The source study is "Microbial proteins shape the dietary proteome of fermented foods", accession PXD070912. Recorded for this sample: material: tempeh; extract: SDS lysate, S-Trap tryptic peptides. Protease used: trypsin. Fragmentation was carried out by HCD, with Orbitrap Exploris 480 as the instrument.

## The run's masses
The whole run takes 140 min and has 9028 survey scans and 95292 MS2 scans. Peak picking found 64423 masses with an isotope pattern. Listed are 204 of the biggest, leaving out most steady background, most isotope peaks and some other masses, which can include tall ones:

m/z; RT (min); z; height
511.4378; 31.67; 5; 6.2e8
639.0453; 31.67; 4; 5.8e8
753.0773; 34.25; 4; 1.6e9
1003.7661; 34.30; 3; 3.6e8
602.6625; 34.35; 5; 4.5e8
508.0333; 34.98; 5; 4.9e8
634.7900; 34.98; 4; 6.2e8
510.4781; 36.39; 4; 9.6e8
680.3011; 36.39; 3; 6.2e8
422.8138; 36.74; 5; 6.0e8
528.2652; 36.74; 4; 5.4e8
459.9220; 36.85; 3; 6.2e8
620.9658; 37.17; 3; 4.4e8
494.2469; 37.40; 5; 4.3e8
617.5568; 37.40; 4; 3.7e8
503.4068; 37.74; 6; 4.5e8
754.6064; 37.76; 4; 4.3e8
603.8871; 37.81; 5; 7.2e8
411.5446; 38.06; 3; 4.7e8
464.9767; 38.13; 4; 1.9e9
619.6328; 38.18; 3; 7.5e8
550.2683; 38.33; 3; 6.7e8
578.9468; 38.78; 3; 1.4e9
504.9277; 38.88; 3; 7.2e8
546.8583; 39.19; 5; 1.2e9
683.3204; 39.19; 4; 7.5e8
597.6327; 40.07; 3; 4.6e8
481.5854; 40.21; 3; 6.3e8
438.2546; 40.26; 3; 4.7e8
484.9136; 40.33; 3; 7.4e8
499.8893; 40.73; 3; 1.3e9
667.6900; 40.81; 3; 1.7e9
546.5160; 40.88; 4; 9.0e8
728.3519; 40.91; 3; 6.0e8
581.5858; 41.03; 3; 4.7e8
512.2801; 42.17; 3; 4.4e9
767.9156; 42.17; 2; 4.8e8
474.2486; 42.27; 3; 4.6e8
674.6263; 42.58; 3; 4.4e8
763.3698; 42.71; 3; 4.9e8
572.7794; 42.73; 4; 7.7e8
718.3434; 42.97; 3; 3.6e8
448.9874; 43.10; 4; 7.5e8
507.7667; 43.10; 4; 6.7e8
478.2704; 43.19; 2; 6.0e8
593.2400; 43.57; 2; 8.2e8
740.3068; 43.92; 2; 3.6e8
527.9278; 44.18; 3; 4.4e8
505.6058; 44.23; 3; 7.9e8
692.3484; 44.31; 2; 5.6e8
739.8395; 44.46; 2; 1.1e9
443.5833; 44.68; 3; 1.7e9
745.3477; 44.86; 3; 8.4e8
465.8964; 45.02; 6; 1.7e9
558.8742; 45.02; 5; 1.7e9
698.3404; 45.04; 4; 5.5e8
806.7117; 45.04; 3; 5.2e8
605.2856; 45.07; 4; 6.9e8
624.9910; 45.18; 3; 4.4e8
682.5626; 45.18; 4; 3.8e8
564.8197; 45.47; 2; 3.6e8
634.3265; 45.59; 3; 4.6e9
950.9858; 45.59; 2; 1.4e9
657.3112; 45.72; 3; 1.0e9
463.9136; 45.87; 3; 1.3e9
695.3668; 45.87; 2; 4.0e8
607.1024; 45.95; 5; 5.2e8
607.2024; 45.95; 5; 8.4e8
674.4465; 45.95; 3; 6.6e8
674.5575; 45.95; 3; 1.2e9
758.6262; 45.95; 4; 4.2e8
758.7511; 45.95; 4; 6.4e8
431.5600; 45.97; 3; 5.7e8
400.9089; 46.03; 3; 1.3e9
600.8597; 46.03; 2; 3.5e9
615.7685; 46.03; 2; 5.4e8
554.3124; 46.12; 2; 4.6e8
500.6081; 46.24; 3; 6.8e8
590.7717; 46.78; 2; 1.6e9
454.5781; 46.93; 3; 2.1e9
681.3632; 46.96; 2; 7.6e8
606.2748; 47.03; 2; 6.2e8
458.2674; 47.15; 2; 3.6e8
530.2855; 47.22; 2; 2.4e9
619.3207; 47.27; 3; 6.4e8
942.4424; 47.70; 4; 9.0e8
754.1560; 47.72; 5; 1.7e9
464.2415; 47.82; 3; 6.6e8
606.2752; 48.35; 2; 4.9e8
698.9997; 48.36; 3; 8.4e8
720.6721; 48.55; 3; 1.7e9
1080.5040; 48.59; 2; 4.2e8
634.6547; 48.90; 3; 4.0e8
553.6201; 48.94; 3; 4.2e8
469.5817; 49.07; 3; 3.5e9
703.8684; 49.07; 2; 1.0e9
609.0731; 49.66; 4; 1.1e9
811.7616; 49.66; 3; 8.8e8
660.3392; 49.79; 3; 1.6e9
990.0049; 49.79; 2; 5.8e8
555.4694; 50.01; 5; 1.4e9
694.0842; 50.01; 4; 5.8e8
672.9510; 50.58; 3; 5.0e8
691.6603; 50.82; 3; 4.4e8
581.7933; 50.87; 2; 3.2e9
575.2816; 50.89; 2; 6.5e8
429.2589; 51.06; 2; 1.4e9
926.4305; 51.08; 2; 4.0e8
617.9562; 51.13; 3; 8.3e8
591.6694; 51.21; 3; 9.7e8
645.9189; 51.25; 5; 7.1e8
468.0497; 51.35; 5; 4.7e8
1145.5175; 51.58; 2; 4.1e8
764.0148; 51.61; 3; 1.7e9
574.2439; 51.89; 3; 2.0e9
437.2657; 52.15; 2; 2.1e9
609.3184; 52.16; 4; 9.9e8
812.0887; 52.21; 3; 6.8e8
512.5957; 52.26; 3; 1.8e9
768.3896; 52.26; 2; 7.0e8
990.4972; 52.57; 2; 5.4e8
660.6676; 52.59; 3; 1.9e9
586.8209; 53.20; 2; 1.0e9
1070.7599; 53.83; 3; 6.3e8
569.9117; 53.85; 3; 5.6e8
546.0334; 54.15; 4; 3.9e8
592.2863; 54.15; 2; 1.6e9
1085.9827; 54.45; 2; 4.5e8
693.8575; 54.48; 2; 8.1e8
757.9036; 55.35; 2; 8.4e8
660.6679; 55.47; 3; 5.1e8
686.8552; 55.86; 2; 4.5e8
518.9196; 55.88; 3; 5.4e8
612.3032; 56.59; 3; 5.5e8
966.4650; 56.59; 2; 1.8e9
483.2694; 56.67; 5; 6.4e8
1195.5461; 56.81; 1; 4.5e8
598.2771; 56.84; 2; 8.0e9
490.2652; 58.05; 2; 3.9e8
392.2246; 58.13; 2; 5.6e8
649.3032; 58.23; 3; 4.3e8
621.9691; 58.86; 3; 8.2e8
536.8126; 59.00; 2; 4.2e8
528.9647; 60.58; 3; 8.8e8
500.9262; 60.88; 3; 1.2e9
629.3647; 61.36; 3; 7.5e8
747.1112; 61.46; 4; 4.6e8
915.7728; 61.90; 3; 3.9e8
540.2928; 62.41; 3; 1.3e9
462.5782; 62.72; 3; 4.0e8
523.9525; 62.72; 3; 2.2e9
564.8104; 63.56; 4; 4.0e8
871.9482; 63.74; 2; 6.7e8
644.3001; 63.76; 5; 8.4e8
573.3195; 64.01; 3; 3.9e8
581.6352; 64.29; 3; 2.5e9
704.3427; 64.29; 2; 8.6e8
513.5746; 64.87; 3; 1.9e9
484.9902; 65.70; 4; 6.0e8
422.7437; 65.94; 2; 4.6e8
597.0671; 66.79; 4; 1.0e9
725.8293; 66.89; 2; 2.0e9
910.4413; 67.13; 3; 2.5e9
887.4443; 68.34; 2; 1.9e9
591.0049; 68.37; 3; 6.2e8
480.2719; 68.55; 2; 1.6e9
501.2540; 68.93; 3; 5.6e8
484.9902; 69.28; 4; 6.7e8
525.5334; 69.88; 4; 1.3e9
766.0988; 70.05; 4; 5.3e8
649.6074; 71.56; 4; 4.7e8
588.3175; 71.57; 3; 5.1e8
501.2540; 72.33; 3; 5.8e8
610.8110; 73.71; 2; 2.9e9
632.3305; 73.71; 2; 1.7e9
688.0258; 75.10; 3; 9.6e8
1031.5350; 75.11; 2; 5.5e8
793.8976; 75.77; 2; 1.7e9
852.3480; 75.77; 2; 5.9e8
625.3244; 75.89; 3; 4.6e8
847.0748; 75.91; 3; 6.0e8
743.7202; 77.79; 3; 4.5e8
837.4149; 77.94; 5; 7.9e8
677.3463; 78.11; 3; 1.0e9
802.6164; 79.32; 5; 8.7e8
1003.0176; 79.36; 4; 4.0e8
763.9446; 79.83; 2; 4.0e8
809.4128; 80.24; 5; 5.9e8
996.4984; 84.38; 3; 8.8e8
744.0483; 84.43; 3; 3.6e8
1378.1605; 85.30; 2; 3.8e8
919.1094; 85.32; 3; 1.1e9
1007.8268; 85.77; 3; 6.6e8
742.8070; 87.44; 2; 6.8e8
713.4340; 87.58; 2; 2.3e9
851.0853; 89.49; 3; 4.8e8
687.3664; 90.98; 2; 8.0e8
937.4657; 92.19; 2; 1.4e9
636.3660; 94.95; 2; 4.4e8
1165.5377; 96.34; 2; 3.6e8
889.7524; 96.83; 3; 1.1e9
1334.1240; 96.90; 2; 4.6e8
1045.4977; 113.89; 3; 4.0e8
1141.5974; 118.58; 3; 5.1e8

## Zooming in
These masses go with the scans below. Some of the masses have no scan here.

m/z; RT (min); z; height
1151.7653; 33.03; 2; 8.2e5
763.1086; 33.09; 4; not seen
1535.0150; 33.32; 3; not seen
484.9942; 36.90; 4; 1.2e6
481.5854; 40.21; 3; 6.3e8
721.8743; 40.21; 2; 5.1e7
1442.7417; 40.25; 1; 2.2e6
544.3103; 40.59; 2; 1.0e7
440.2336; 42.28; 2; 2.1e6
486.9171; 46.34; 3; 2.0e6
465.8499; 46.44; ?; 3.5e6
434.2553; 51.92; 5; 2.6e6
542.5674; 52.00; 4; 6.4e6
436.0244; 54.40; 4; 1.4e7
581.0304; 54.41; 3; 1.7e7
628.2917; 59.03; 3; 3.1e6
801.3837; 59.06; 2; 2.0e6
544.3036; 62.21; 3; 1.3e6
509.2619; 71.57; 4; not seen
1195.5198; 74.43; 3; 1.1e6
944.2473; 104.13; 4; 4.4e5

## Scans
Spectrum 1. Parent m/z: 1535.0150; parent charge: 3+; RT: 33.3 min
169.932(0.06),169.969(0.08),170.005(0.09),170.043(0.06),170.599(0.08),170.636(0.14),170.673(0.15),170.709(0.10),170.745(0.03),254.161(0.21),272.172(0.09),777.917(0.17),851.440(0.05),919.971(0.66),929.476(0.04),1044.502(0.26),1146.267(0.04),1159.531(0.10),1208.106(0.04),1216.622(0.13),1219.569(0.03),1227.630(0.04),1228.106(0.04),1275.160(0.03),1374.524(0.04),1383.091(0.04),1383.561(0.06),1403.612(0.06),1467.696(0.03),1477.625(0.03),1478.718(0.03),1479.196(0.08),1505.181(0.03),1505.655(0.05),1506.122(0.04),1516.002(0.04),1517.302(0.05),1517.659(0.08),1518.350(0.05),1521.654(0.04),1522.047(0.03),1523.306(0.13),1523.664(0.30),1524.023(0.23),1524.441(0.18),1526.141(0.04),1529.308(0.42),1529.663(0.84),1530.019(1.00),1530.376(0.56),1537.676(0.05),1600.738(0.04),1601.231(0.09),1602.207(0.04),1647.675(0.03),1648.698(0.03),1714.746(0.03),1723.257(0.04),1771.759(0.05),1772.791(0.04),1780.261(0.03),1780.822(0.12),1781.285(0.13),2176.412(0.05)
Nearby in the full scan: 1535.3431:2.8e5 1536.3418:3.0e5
Possible peptides:
1. RPSHGKHEDDEDEDEEEHQPRPDHPPQRPSRPEQQEPR [highly likely]
Marked peaks: b2 at 254.161 | y2 at 272.172 | y14^2+ at 851.440 | y15^2+ at 919.971 | b8 at 929.476 | b9 at 1044.502 | b10 at 1159.531 | y20-NH3^2+ at 1208.106 | y20^2+ at 1216.622 | b23^2+ at 1383.091 | b12 at 1403.612 | y24^2+ at 1478.718 | y26^2+ at 1600.738 | y26^2+ isotope at 1601.231 | b14 at 1647.675 | y29-NH3^2+ at 1771.759

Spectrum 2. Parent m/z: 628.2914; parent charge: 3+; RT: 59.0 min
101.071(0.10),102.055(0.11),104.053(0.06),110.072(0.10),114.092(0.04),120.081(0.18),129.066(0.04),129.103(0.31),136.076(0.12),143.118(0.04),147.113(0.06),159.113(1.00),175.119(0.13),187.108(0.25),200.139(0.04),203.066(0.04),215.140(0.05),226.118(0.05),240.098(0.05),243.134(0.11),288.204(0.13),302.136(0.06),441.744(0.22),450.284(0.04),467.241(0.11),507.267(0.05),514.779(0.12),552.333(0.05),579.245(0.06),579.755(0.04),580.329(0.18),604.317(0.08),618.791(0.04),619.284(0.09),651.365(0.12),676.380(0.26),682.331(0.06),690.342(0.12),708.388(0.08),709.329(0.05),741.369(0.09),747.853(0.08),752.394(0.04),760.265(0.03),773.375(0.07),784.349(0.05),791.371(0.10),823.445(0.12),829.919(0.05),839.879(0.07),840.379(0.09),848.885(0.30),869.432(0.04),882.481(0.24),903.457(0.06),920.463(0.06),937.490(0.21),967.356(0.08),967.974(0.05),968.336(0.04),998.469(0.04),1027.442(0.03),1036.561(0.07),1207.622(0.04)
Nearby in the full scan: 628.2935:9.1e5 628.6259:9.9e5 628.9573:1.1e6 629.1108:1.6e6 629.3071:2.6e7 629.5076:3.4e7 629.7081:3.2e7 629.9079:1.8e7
Possible peptides:
1. SVDSDGDGNVNFPEFKR [almost certain]
Marked peaks: imm. E at 102.055 | imm. F at 120.081 | a2 at 159.113 | y1 at 175.119 | b2 at 187.108 | int DS at 203.066 | b3 at 302.136 | y3 at 450.284 | y10^2+ at 604.317 | y5 at 676.380 | y12^2+ at 690.342 | y13^2+ at 747.853 | y14^2+ at 791.371 | y6 at 823.445 | y15-H2O^2+ at 839.879 | y15-NH3^2+ at 840.379 | y15^2+ at 848.885 | y7-NH3 at 920.463 | y7 at 937.490 | y8 at 1036.561 | y10 at 1207.622
Probably co-isolated: RFYLAGNQEQEFLKYQQEQGGHQSQK, 5+, precursor 629.11. Ions: y1 at 147.113 | b3 at 467.241 | b4 at 580.329 | b5 at 651.365 | b6 at 708.388 | y7 at 741.369 | y9 at 998.469

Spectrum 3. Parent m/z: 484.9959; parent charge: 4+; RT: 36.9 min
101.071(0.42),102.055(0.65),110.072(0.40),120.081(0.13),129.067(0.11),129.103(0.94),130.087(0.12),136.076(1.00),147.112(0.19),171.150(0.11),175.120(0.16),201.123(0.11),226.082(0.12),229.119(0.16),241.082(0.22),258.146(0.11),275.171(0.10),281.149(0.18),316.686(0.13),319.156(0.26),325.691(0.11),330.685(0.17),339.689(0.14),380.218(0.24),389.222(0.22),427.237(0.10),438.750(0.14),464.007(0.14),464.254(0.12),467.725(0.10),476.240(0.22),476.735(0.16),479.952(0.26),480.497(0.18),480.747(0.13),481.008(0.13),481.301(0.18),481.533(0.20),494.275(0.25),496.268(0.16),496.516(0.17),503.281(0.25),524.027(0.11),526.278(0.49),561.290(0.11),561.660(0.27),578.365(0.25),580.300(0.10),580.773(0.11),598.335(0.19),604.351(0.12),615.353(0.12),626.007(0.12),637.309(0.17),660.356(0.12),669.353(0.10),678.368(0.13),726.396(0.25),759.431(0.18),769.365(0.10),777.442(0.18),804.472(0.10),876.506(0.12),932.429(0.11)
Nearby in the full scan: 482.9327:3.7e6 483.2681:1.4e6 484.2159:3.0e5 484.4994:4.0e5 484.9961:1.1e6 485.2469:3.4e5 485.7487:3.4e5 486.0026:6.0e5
Possible peptides:
1. EGHRVVVVEYDQGGHQK [almost certain]
Marked peaks: imm. Q at 101.071 | a1 at 102.055 | imm. H at 110.072 | y1-H2O at 129.103 | y1-NH3 at 130.087 | imm. Y at 136.076 | y1 at 147.112 | int VE-CO at 201.123 | int VE at 229.119 | y2-NH3 at 258.146 | y2 at 275.171 | b5-H2O^2+ at 281.149 | y6-NH3^2+ at 319.156 | b6-H2O^2+ at 330.685 | b6^2+ at 339.689 | b7-H2O^2+ at 380.218 | b7^2+ at 389.222 | b8^2+ at 438.750 | p-H2O^4+ at 480.497 | p-NH3^4+ at 480.747 | b9-H2O^2+ at 494.275 | b9^2+ at 503.281 | y5 at 526.278 | b5-H2O at 561.290 | y10^2+ at 580.773 | y6-NH3 at 637.309 | b6-H2O at 660.356 | b6 at 678.368 | b7-H2O at 759.431 | y7 at 769.365 | b7 at 777.442 | b8 at 876.506 | y8 at 932.429

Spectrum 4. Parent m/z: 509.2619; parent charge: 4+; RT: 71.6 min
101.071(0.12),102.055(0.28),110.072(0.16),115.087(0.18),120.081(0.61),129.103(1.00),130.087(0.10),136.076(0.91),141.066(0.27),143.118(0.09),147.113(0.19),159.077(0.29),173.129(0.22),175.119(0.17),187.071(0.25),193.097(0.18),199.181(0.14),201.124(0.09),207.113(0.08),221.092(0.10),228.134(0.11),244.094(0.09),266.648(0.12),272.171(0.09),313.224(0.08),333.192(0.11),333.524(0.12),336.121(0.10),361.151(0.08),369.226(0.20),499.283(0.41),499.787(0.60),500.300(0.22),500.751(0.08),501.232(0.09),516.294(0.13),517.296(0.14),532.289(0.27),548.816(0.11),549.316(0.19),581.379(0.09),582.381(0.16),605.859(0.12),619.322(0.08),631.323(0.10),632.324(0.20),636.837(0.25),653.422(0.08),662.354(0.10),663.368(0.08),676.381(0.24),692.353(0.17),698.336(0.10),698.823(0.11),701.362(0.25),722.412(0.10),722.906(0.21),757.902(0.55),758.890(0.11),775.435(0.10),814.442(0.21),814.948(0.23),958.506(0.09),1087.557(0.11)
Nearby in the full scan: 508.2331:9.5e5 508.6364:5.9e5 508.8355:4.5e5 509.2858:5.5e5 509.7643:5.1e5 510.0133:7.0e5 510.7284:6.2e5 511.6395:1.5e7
Possible peptides:
1. ADGYILEGKELEFYMKK [almost certain]
Marked peaks: imm. E at 102.055 | imm. F at 120.081 | y1-H2O at 129.103 | y1-NH3 at 130.087 | imm. Y at 136.076 | y1 at 147.113 | a2 at 159.077 | b2 at 187.071 | b3 at 244.094 | int DGY at 336.121 | y10^2+ at 636.837 | y11-H2O^2+ at 692.353 | y11^2+ at 701.362 | y12^2+ at 757.902 | y13^2+ at 814.442 | y13^2+ isotope at 814.948 | y7 at 958.506 | y8 at 1087.557

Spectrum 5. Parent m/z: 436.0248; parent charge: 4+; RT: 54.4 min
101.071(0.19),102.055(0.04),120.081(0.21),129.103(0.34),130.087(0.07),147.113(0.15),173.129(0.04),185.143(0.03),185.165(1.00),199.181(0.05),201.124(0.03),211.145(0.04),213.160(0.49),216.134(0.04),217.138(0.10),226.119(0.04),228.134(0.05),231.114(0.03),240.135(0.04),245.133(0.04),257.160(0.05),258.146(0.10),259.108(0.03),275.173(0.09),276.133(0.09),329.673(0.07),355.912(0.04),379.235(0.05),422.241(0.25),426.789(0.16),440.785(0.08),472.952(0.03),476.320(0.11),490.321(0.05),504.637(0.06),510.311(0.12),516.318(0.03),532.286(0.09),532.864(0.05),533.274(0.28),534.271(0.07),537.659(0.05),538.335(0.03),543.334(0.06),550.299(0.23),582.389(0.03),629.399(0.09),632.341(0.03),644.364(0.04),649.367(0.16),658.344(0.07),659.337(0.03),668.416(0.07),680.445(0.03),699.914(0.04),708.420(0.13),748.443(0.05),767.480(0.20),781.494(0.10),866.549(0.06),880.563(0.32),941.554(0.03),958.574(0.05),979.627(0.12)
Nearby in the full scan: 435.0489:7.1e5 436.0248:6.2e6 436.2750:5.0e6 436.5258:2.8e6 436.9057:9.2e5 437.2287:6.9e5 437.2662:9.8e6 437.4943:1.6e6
Possible peptides:
1. LVLSKNKPLVVQFQK [almost certain]
Marked peaks: imm. Q at 101.071 | imm. F at 120.081 | y1-H2O at 129.103 | y1-NH3 at 130.087 | y1 at 147.113 | int LS-CO at 173.129 | a2 at 185.165 | int LS at 201.124 | int PL at 211.145 | b2 at 213.160 | int SK at 216.134 | int VQ at 228.134 | y2-H2O at 257.160 | y2-NH3 at 258.146 | y2 at 275.173 | int QF at 276.133 | y3 at 422.241 | b8^2+ at 440.785 | y13^3+ at 510.311 | y4-H2O at 532.286 | y4-NH3 at 533.274 | y14^3+ at 543.334 | y4 at 550.299 | y5-NH3 at 632.341 | y5 at 649.367 | y12-NH3^2+ at 699.914 | y12^2+ at 708.420 | y6 at 748.443 | b8 at 880.563 | y8-NH3 at 941.554 | y8 at 958.574

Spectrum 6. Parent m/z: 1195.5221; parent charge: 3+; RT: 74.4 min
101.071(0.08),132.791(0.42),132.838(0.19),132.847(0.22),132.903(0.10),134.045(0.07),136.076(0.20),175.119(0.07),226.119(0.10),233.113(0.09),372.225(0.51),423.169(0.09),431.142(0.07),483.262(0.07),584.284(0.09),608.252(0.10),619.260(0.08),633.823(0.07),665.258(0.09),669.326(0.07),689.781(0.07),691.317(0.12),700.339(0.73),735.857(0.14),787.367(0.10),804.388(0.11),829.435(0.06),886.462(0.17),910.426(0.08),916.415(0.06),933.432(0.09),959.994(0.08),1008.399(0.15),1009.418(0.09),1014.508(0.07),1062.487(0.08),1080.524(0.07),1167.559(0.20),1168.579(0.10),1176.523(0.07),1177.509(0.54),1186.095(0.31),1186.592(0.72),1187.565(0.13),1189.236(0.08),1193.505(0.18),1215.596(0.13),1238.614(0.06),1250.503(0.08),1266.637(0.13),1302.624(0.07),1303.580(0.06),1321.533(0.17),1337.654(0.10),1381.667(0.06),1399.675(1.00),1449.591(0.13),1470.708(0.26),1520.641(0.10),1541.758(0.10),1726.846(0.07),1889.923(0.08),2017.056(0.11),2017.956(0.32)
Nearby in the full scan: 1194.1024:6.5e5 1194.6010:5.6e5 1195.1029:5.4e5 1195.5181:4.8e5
Possible peptides:
1. MYQGGAGPDMGGAGAGAAEDDYAAPSGGSGAGPKIEEVD isolated at M+1 [almost certain]
Marked peaks: imm. Q at 101.071 | y1 at 134.045 | imm. Y at 136.076 | int AGP at 226.119 | y2 at 233.113 | b3 at 423.169 | int AEDD at 431.142 | b6 at 608.252 | y15^2+ at 700.339 | y16^2+ at 735.857 | y7 at 829.435 | y8 at 886.462 | y19^2+ at 910.426 | b10 at 1008.399 | y10 at 1014.508 | y13 at 1215.596 | b14 at 1250.503 | y14 at 1302.624 | b15 at 1321.533 | y15-H2O at 1381.667 | y15 at 1399.675 | b17 at 1449.591 | y16 at 1470.708 | b18 at 1520.641 | y17 at 1541.758

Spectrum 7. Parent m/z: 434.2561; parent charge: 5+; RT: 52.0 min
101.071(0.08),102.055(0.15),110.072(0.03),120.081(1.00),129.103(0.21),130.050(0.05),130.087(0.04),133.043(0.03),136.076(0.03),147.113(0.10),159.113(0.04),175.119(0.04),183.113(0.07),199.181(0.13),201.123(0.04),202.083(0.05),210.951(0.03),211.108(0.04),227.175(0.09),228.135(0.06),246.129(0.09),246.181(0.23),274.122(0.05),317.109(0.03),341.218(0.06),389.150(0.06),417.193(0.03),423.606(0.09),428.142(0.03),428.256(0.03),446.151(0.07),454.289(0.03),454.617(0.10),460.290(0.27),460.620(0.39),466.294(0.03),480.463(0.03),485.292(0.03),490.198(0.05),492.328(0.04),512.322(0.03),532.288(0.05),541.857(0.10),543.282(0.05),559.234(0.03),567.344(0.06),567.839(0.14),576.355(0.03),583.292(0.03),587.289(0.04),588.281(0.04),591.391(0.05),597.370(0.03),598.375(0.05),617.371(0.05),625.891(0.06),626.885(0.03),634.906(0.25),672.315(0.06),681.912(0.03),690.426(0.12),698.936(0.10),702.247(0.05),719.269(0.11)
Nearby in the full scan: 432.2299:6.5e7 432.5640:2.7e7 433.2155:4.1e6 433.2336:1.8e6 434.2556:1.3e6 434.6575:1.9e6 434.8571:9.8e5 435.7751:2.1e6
Possible peptides:
1. IINSDEVQSVVRPIKKDVK [almost certain]
Marked peaks: imm. Q at 101.071 | imm. E at 102.055 | y1-H2O at 129.103 | y1-NH3 at 130.087 | y1 at 147.113 | a2 at 199.181 | b2 at 227.175 | y2 at 246.181 | int NSD at 317.109 | b3 at 341.218 | y11^3+ at 423.606 | b4 at 428.256 | int NSDE at 446.151 | y12^3+ at 466.294 | y8^2+ at 492.328 | y9^2+ at 541.857 | b5 at 543.282 | y10^2+ at 591.391 | y11^2+ at 634.906 | b6 at 672.315 | y12-NH3^2+ at 690.426 | y12^2+ at 698.936

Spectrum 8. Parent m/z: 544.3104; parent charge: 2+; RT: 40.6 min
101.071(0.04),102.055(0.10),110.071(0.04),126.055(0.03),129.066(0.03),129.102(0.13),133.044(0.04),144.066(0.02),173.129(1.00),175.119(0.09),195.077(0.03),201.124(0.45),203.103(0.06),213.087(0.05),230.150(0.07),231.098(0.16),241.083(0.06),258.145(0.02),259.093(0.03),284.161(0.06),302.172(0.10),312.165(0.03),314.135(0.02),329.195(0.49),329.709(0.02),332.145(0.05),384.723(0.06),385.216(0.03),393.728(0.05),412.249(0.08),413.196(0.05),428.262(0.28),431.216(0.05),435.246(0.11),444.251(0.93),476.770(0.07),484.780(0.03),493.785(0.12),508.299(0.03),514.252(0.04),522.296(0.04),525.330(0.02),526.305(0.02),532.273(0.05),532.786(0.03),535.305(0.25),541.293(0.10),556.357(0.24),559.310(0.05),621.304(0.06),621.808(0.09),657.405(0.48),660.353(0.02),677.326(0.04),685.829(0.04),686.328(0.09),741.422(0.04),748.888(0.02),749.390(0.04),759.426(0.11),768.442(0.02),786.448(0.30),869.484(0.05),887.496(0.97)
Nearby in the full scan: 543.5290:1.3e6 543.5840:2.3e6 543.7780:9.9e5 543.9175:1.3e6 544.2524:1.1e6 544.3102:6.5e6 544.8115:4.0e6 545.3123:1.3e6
Possible peptides:
1. TVTETKVPGR [almost certain]
Marked peaks: imm. E at 102.055 | a2 at 173.129 | y1 at 175.119 | b2 at 201.124 | int TE-CO at 203.103 | int TE-H2O at 213.087 | int TK at 230.150 | int TE at 231.098 | b3-H2O at 284.161 | b3 at 302.172 | y3-NH3 at 312.165 | int TET-H2O at 314.135 | y3 at 329.195 | int TET at 332.145 | y7-H2O^2+ at 384.723 | y7-NH3^2+ at 385.216 | y7^2+ at 393.728 | y4 at 428.262 | b4 at 431.216 | y8-H2O^2+ at 435.246 | y8^2+ at 444.251 | y9-H2O^2+ at 484.780 | y9^2+ at 493.785 | b5-H2O at 514.252 | p-H2O^2+ at 535.305 | y5 at 556.357 | y6 at 657.405 | b6 at 660.353 | b7-H2O at 741.422 | b7 at 759.426 | y7-H2O at 768.442 | y7 at 786.448 | y8-H2O at 869.484 | y8 at 887.496

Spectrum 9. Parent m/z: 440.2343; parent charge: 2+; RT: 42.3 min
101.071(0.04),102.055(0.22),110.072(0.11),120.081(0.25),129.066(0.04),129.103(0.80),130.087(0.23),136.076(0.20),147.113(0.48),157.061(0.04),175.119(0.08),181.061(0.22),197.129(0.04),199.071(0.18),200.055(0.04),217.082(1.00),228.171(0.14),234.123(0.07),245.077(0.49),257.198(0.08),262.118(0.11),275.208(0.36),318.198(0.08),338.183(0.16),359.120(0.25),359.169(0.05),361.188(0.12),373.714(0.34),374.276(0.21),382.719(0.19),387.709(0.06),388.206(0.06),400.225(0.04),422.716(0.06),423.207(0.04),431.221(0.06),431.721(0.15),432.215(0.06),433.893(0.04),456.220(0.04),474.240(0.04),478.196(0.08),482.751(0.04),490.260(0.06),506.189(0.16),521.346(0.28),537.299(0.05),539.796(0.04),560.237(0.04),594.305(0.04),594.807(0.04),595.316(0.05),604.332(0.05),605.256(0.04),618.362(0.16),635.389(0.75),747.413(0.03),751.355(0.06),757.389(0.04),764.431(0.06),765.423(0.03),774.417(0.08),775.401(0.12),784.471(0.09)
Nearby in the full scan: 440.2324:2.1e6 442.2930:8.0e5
Possible peptides:
1. DENFVKK [almost certain]
Marked peaks: imm. E at 102.055 | imm. F at 120.081 | y1-H2O at 129.103 | y1-NH3 at 130.087 | y1 at 147.113 | a2 at 217.082 | int VK at 228.171 | int NF-CO at 234.123 | b2 at 245.077 | y2-H2O at 257.198 | int NF at 262.118 | y2 at 275.208 | y5^2+ at 318.198 | b3 at 359.120 | int NFV at 361.188 | y6-H2O^2+ at 373.714 | y3 at 374.276 | y6^2+ at 382.719 | p-NH3^2+ at 431.721 | a4 at 478.196 | b4 at 506.189 | y4 at 521.346 | b5 at 605.256 | y5-NH3 at 618.362 | y5 at 635.389 | y6 at 764.431

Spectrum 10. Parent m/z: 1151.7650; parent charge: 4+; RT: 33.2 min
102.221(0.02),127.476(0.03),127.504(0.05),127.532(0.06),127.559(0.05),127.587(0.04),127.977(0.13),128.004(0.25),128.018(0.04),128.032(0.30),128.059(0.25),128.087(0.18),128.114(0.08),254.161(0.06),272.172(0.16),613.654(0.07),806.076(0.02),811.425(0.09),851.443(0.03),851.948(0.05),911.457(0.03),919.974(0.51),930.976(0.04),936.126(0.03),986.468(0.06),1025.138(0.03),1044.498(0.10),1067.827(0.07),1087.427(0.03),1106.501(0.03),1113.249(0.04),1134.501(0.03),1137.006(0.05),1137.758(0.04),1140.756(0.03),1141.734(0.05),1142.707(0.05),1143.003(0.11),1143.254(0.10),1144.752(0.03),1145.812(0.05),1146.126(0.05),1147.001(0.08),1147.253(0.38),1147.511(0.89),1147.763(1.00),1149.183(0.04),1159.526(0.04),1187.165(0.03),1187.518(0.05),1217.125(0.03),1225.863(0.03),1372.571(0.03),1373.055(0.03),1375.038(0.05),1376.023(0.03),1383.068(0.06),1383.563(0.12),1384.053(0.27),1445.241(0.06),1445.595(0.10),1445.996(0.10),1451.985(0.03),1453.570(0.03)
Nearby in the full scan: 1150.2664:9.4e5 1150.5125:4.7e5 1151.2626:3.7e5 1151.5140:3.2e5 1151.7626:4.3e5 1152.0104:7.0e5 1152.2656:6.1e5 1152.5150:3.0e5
Possible peptides:
1. RPSHGKHEDDEDEDEEEHQPRPDHPPQRPSRPEQQEPR isolated at M+1 [less likely]
2. RPSHGKHEDDEDEDEEEHQ[Deamidated]PRPDHPPQRPSRPEQQEPR [less likely]
3. RPSHGKHEDDEDEDEEEHQPR[Deamidated]PDHPPQRPSRPEQQEPR [less likely]
Marked peaks (best match): b2^2+ at 127.587 | b2 at 254.161 | y2 at 272.172 | y15^3+ at 613.654 | y20^3+ at 811.425 | y14^2+ at 851.443 | y14^2+ isotope at 851.948 | b8-H2O at 911.457 | y15^2+ at 919.974 | b9 at 1044.498 | p-NH3^4+ at 1147.253 | p-NH3^4+ isotope at 1147.511 | p-NH3^4+ 2nd isotope at 1147.763 | b10 at 1159.526 | b23^2+ at 1383.068 | b23^2+ isotope at 1383.563 | b23^2+ 2nd isotope at 1384.053

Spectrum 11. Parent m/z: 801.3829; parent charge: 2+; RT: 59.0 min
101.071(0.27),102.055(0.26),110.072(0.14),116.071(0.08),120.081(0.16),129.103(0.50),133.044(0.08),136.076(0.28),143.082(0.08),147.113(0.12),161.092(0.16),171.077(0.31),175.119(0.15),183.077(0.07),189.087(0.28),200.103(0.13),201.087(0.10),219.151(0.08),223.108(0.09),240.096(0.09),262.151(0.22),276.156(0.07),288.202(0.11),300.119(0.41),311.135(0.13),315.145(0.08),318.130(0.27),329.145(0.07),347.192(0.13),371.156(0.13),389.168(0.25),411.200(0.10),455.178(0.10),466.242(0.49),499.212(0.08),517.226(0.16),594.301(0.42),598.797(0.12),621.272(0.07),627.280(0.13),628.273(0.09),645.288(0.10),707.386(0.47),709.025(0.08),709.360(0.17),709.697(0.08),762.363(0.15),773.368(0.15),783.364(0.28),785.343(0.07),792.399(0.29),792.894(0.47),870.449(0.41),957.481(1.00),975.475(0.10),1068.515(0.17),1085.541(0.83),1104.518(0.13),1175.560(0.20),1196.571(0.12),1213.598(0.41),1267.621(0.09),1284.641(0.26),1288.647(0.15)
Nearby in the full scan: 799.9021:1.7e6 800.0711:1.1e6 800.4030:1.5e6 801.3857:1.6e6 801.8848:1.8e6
Possible peptides:
1. STEAQQSYLQGFSR [almost certain]
Marked peaks: imm. Q at 101.071 | imm. E at 102.055 | imm. F at 120.081 | imm. Y at 136.076 | a2 at 161.092 | b2-H2O at 171.077 | y1 at 175.119 | int EA-H2O at 183.077 | b2 at 189.087 | int AQ at 200.103 | int EA at 201.087 | y2 at 262.151 | b3-H2O at 300.119 | int EAQ-H2O at 311.135 | b3 at 318.130 | int EAQ at 329.145 | b4-H2O at 371.156 | b4 at 389.168 | y4 at 466.242 | b5-H2O at 499.212 | b5 at 517.226 | y5 at 594.301 | b6-H2O at 627.280 | b6 at 645.288 | y6 at 707.386 | y7 at 870.449 | y8 at 957.481 | y9-NH3 at 1068.515 | y9 at 1085.541 | y10-NH3 at 1196.571 | y10 at 1213.598 | y11 at 1284.641

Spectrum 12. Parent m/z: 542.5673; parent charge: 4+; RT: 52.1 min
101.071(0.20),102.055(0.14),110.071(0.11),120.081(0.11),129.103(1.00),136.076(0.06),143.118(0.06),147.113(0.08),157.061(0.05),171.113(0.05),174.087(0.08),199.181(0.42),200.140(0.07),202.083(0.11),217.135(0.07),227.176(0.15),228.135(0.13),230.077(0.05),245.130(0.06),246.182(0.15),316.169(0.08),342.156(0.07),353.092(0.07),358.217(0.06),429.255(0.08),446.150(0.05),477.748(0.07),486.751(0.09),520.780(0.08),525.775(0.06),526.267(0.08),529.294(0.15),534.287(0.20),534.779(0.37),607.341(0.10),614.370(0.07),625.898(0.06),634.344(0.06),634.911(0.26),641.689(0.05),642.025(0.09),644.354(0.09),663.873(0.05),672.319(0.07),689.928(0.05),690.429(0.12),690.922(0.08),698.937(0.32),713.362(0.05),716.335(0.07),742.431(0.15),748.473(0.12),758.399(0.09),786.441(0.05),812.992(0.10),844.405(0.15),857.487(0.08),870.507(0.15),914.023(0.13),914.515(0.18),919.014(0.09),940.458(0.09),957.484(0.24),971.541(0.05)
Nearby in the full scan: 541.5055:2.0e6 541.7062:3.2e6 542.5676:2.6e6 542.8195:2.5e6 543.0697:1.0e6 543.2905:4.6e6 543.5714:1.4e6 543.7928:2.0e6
Same neutral mass as scan 7, at another charge and at about the same time. Recurring here: scan 7's b2, b6, y1, y2, y11^2+ and y12^2+.
Possible peptides:
1. IINSDEVQSVVRPIKKDVK [almost certain]
Marked peaks: imm. Q at 101.071 | imm. E at 102.055 | y1-H2O at 129.103 | y1 at 147.113 | a2 at 199.181 | b2 at 227.176 | y2 at 246.182 | int NSDE at 446.150 | y11-H2O^2+ at 625.898 | y11^2+ at 634.911 | b6 at 672.319 | y12-H2O^2+ at 689.928 | y12-NH3^2+ at 690.429 | y12^2+ at 698.937 | y13^2+ at 748.473 | y14^2+ at 812.992 | y15^2+ at 870.507 | y16^2+ at 914.023

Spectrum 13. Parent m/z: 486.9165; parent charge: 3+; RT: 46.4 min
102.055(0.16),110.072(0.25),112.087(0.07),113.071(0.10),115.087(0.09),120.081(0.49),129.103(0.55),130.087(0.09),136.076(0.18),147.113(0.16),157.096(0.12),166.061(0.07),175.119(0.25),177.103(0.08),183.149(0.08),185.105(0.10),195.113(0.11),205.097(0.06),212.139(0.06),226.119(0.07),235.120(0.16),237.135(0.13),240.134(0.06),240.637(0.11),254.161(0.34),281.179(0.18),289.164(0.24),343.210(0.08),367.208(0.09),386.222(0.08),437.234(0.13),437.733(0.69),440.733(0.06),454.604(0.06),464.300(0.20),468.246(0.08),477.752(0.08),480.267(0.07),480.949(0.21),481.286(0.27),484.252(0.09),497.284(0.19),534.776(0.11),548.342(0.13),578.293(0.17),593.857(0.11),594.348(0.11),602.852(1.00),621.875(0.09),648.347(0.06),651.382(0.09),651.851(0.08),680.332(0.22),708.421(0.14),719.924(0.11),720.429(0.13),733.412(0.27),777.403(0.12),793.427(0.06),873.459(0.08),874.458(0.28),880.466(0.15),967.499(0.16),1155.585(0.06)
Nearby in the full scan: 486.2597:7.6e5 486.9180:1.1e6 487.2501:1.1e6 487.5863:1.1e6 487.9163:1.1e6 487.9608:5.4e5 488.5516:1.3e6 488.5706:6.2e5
Possible peptides:
1. VGFSTSSLH[Oxidation]SHGVK [less likely]
2. VGFSTSSLHSH[Oxidation]GVK [less likely]
These differ only in where the modification sits.
Marked peaks (best match): imm. H at 110.072 | imm. F at 120.081 | a2 at 129.103 | y1-NH3 at 130.087 | y1 at 147.113 | b2 at 157.096 | y8^2+ at 440.733 | y9^2+ at 484.252 | y10^2+ at 534.776 | y11^2+ at 578.293 | y13^2+ at 680.332 | y7 at 793.427 | y8 at 880.466 | y9 at 967.499 | y11 at 1155.585

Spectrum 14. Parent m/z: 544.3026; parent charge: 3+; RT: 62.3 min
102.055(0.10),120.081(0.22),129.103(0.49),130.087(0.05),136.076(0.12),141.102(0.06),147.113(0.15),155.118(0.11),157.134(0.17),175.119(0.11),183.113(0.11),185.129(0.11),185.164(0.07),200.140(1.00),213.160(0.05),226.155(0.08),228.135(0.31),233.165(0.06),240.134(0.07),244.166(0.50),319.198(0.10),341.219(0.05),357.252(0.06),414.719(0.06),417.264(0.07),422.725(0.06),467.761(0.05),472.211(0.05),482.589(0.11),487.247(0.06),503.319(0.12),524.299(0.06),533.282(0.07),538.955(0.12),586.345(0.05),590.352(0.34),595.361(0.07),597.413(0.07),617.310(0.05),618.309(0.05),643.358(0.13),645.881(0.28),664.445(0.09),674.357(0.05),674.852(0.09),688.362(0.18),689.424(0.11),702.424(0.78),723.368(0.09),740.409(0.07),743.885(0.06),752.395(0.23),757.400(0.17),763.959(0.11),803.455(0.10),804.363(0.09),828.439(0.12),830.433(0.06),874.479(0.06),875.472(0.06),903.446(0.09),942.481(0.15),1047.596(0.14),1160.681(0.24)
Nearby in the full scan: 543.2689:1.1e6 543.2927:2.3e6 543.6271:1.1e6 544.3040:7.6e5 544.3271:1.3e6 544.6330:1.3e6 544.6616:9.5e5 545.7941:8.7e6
Possible peptides:
1. FRLPENANVSAITAK [almost certain]
Marked peaks: imm. E at 102.055 | imm. F at 120.081 | y1-H2O at 129.103 | y1-NH3 at 130.087 | y1 at 147.113 | y2-H2O at 200.140 | y3 at 319.198 | b7^2+ at 414.719 | b3 at 417.264 | y5 at 503.319 | y6 at 590.352 | b5 at 643.358 | y7 at 689.424 | b6 at 757.400 | b7 at 828.439 | b8 at 942.481

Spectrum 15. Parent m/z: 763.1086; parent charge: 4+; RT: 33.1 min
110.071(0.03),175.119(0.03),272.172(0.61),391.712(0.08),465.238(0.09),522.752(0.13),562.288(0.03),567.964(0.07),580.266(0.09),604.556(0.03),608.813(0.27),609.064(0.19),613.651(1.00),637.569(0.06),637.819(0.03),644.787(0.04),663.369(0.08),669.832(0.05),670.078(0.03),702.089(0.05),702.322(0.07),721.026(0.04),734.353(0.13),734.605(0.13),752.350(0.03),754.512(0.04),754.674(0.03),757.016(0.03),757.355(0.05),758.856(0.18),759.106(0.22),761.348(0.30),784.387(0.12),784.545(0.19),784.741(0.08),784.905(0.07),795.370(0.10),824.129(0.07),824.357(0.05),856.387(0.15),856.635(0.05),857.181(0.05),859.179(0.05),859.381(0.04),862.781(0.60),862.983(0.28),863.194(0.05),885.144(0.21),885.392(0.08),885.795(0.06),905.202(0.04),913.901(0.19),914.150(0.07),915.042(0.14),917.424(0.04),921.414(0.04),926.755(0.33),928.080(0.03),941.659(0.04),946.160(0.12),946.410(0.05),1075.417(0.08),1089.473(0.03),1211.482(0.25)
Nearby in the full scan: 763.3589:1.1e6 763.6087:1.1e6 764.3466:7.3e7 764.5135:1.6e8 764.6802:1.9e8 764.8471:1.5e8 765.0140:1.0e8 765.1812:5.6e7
Possible peptides: none found

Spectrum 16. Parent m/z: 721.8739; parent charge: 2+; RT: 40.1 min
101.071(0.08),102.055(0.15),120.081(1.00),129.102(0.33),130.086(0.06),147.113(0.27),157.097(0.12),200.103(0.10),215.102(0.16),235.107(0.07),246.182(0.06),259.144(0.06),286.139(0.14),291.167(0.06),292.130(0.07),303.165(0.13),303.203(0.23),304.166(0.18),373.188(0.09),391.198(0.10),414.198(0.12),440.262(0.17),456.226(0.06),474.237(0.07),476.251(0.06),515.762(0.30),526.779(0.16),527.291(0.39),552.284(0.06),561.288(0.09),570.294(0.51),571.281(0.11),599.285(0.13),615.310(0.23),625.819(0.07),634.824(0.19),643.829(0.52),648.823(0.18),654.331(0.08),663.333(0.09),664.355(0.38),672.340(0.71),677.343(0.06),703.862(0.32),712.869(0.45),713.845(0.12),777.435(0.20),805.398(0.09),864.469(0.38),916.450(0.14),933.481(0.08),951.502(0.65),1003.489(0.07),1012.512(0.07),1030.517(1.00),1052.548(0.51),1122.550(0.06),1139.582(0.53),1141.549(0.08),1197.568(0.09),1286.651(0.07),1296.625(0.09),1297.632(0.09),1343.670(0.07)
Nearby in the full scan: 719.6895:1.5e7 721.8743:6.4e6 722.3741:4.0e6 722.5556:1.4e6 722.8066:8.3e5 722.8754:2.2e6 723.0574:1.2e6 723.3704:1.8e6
Possible peptides:
1. VGFSTSSLHSHGVK [almost certain]
Marked peaks: imm. F at 120.081 | a2 at 129.102 | y1-NH3 at 130.086 | y1 at 147.113 | b2 at 157.097 | int FS at 235.107 | y2 at 246.182 | int GFS at 292.130 | y3 at 303.203 | b3 at 304.166 | b4-H2O at 373.188 | b4 at 391.198 | y4 at 440.262 | b5-H2O at 474.237 | y9^2+ at 476.251 | y10^2+ at 526.779 | y5 at 527.291 | y11-H2O^2+ at 561.288 | y11^2+ at 570.294 | b12^2+ at 599.285 | y12-H2O^2+ at 634.824 | y12^2+ at 643.829 | b13^2+ at 648.823 | y13-H2O^2+ at 663.333 | y6 at 664.355 | y13^2+ at 672.340 | p-H2O^2+ at 712.869 | y7 at 777.435 | y8 at 864.469 | b9 at 916.450 | y9 at 951.502 | b10 at 1003.489 | y10 at 1052.548 | y11 at 1139.582 | b12 at 1197.568 | y12 at 1286.651 | b13 at 1296.625 | b13 isotope at 1297.632 | y13 at 1343.670

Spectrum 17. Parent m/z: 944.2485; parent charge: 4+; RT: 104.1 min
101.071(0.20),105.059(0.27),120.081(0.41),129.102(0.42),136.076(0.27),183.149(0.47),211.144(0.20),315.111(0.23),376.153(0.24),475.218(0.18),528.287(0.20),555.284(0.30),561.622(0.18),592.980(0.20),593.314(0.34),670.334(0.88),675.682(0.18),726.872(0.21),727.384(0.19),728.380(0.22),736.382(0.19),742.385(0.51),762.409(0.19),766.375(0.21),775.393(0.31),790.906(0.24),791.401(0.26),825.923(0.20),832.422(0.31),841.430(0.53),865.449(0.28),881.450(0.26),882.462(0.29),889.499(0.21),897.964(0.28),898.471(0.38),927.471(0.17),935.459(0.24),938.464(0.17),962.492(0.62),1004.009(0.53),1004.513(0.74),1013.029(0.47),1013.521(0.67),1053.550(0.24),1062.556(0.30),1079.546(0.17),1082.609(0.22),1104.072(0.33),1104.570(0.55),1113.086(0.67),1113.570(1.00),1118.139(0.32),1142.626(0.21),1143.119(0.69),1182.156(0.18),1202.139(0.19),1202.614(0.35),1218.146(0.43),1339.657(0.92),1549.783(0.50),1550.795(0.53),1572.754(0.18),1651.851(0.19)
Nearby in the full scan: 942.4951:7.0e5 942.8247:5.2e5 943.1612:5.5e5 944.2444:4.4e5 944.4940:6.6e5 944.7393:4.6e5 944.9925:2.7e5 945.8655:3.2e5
Possible peptides:
1. RQPQGPKPGFMVEGATLETVTPIPYDVVNDLKGGY [highly likely]
Marked peaks: imm. Q at 101.071 | imm. F at 120.081 | imm. Y at 136.076 | int PI-CO at 183.149 | int PI at 211.144 | int PYD at 376.153 | int PYDV at 475.218 | y12^2+ at 670.334 | b19^3+ at 675.682 | b13^2+ at 726.872 | b21^3+ at 742.385 | y7 at 766.375 | y14^2+ at 775.393 | b15^2+ at 790.906 | b15^2+ isotope at 791.401 | y15^2+ at 825.923 | b16-H2O^2+ at 832.422 | b16^2+ at 841.430 | y8 at 865.449 | b8 at 889.499 | b17^2+ at 897.964 | b17^2+ isotope at 898.471 | b18^2+ at 962.492 | b19-H2O^2+ at 1004.009 | b19-NH3^2+ at 1004.513 | b19^2+ at 1013.029 | b20-H2O^2+ at 1053.550 | b20^2+ at 1062.556 | y10 at 1079.546 | b21-H2O^2+ at 1104.072 | b21-NH3^2+ at 1104.570 | b21^2+ at 1113.086 | b23^2+ at 1218.146 | y12 at 1339.657 | y14 at 1549.783 | y14 isotope at 1550.795

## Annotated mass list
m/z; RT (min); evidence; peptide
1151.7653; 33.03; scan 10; RPSHGKHEDDEDEDEEEHQPRPDHPPQRPSRPEQQEPR isolated at M+1 (only a guess)
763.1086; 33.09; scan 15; unknown
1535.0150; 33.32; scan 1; RPSHGKHEDDEDEDEEEHQPRPDHPPQRPSRPEQQEPR
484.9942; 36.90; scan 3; EGHRVVVVEYDQGGHQK
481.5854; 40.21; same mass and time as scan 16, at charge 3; VGFSTSSLHSHGVK
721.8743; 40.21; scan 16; VGFSTSSLHSHGVK
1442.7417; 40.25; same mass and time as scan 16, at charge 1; VGFSTSSLHSHGVK
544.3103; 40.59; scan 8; TVTETKVPGR
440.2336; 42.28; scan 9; DENFVKK
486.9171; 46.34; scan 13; VGFSTSSLH[Oxidation]SHGVK (only a guess)
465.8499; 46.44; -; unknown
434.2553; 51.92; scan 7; IINSDEVQSVVRPIKKDVK
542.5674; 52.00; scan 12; IINSDEVQSVVRPIKKDVK
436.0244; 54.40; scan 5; LVLSKNKPLVVQFQK
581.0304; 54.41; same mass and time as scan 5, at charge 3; LVLSKNKPLVVQFQK
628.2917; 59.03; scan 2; SVDSDGDGNVNFPEFKR
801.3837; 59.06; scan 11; STEAQQSYLQGFSR
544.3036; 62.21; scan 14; FRLPENANVSAITAK
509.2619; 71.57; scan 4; ADGYILEGKELEFYMKK
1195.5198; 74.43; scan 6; MYQGGAGPDMGGAGAGAAEDDYAAPSGGSGAGPKIEEVD isolated at M+1
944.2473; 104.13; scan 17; RQPQGPKPGFMVEGATLETVTPIPYDVVNDLKGGY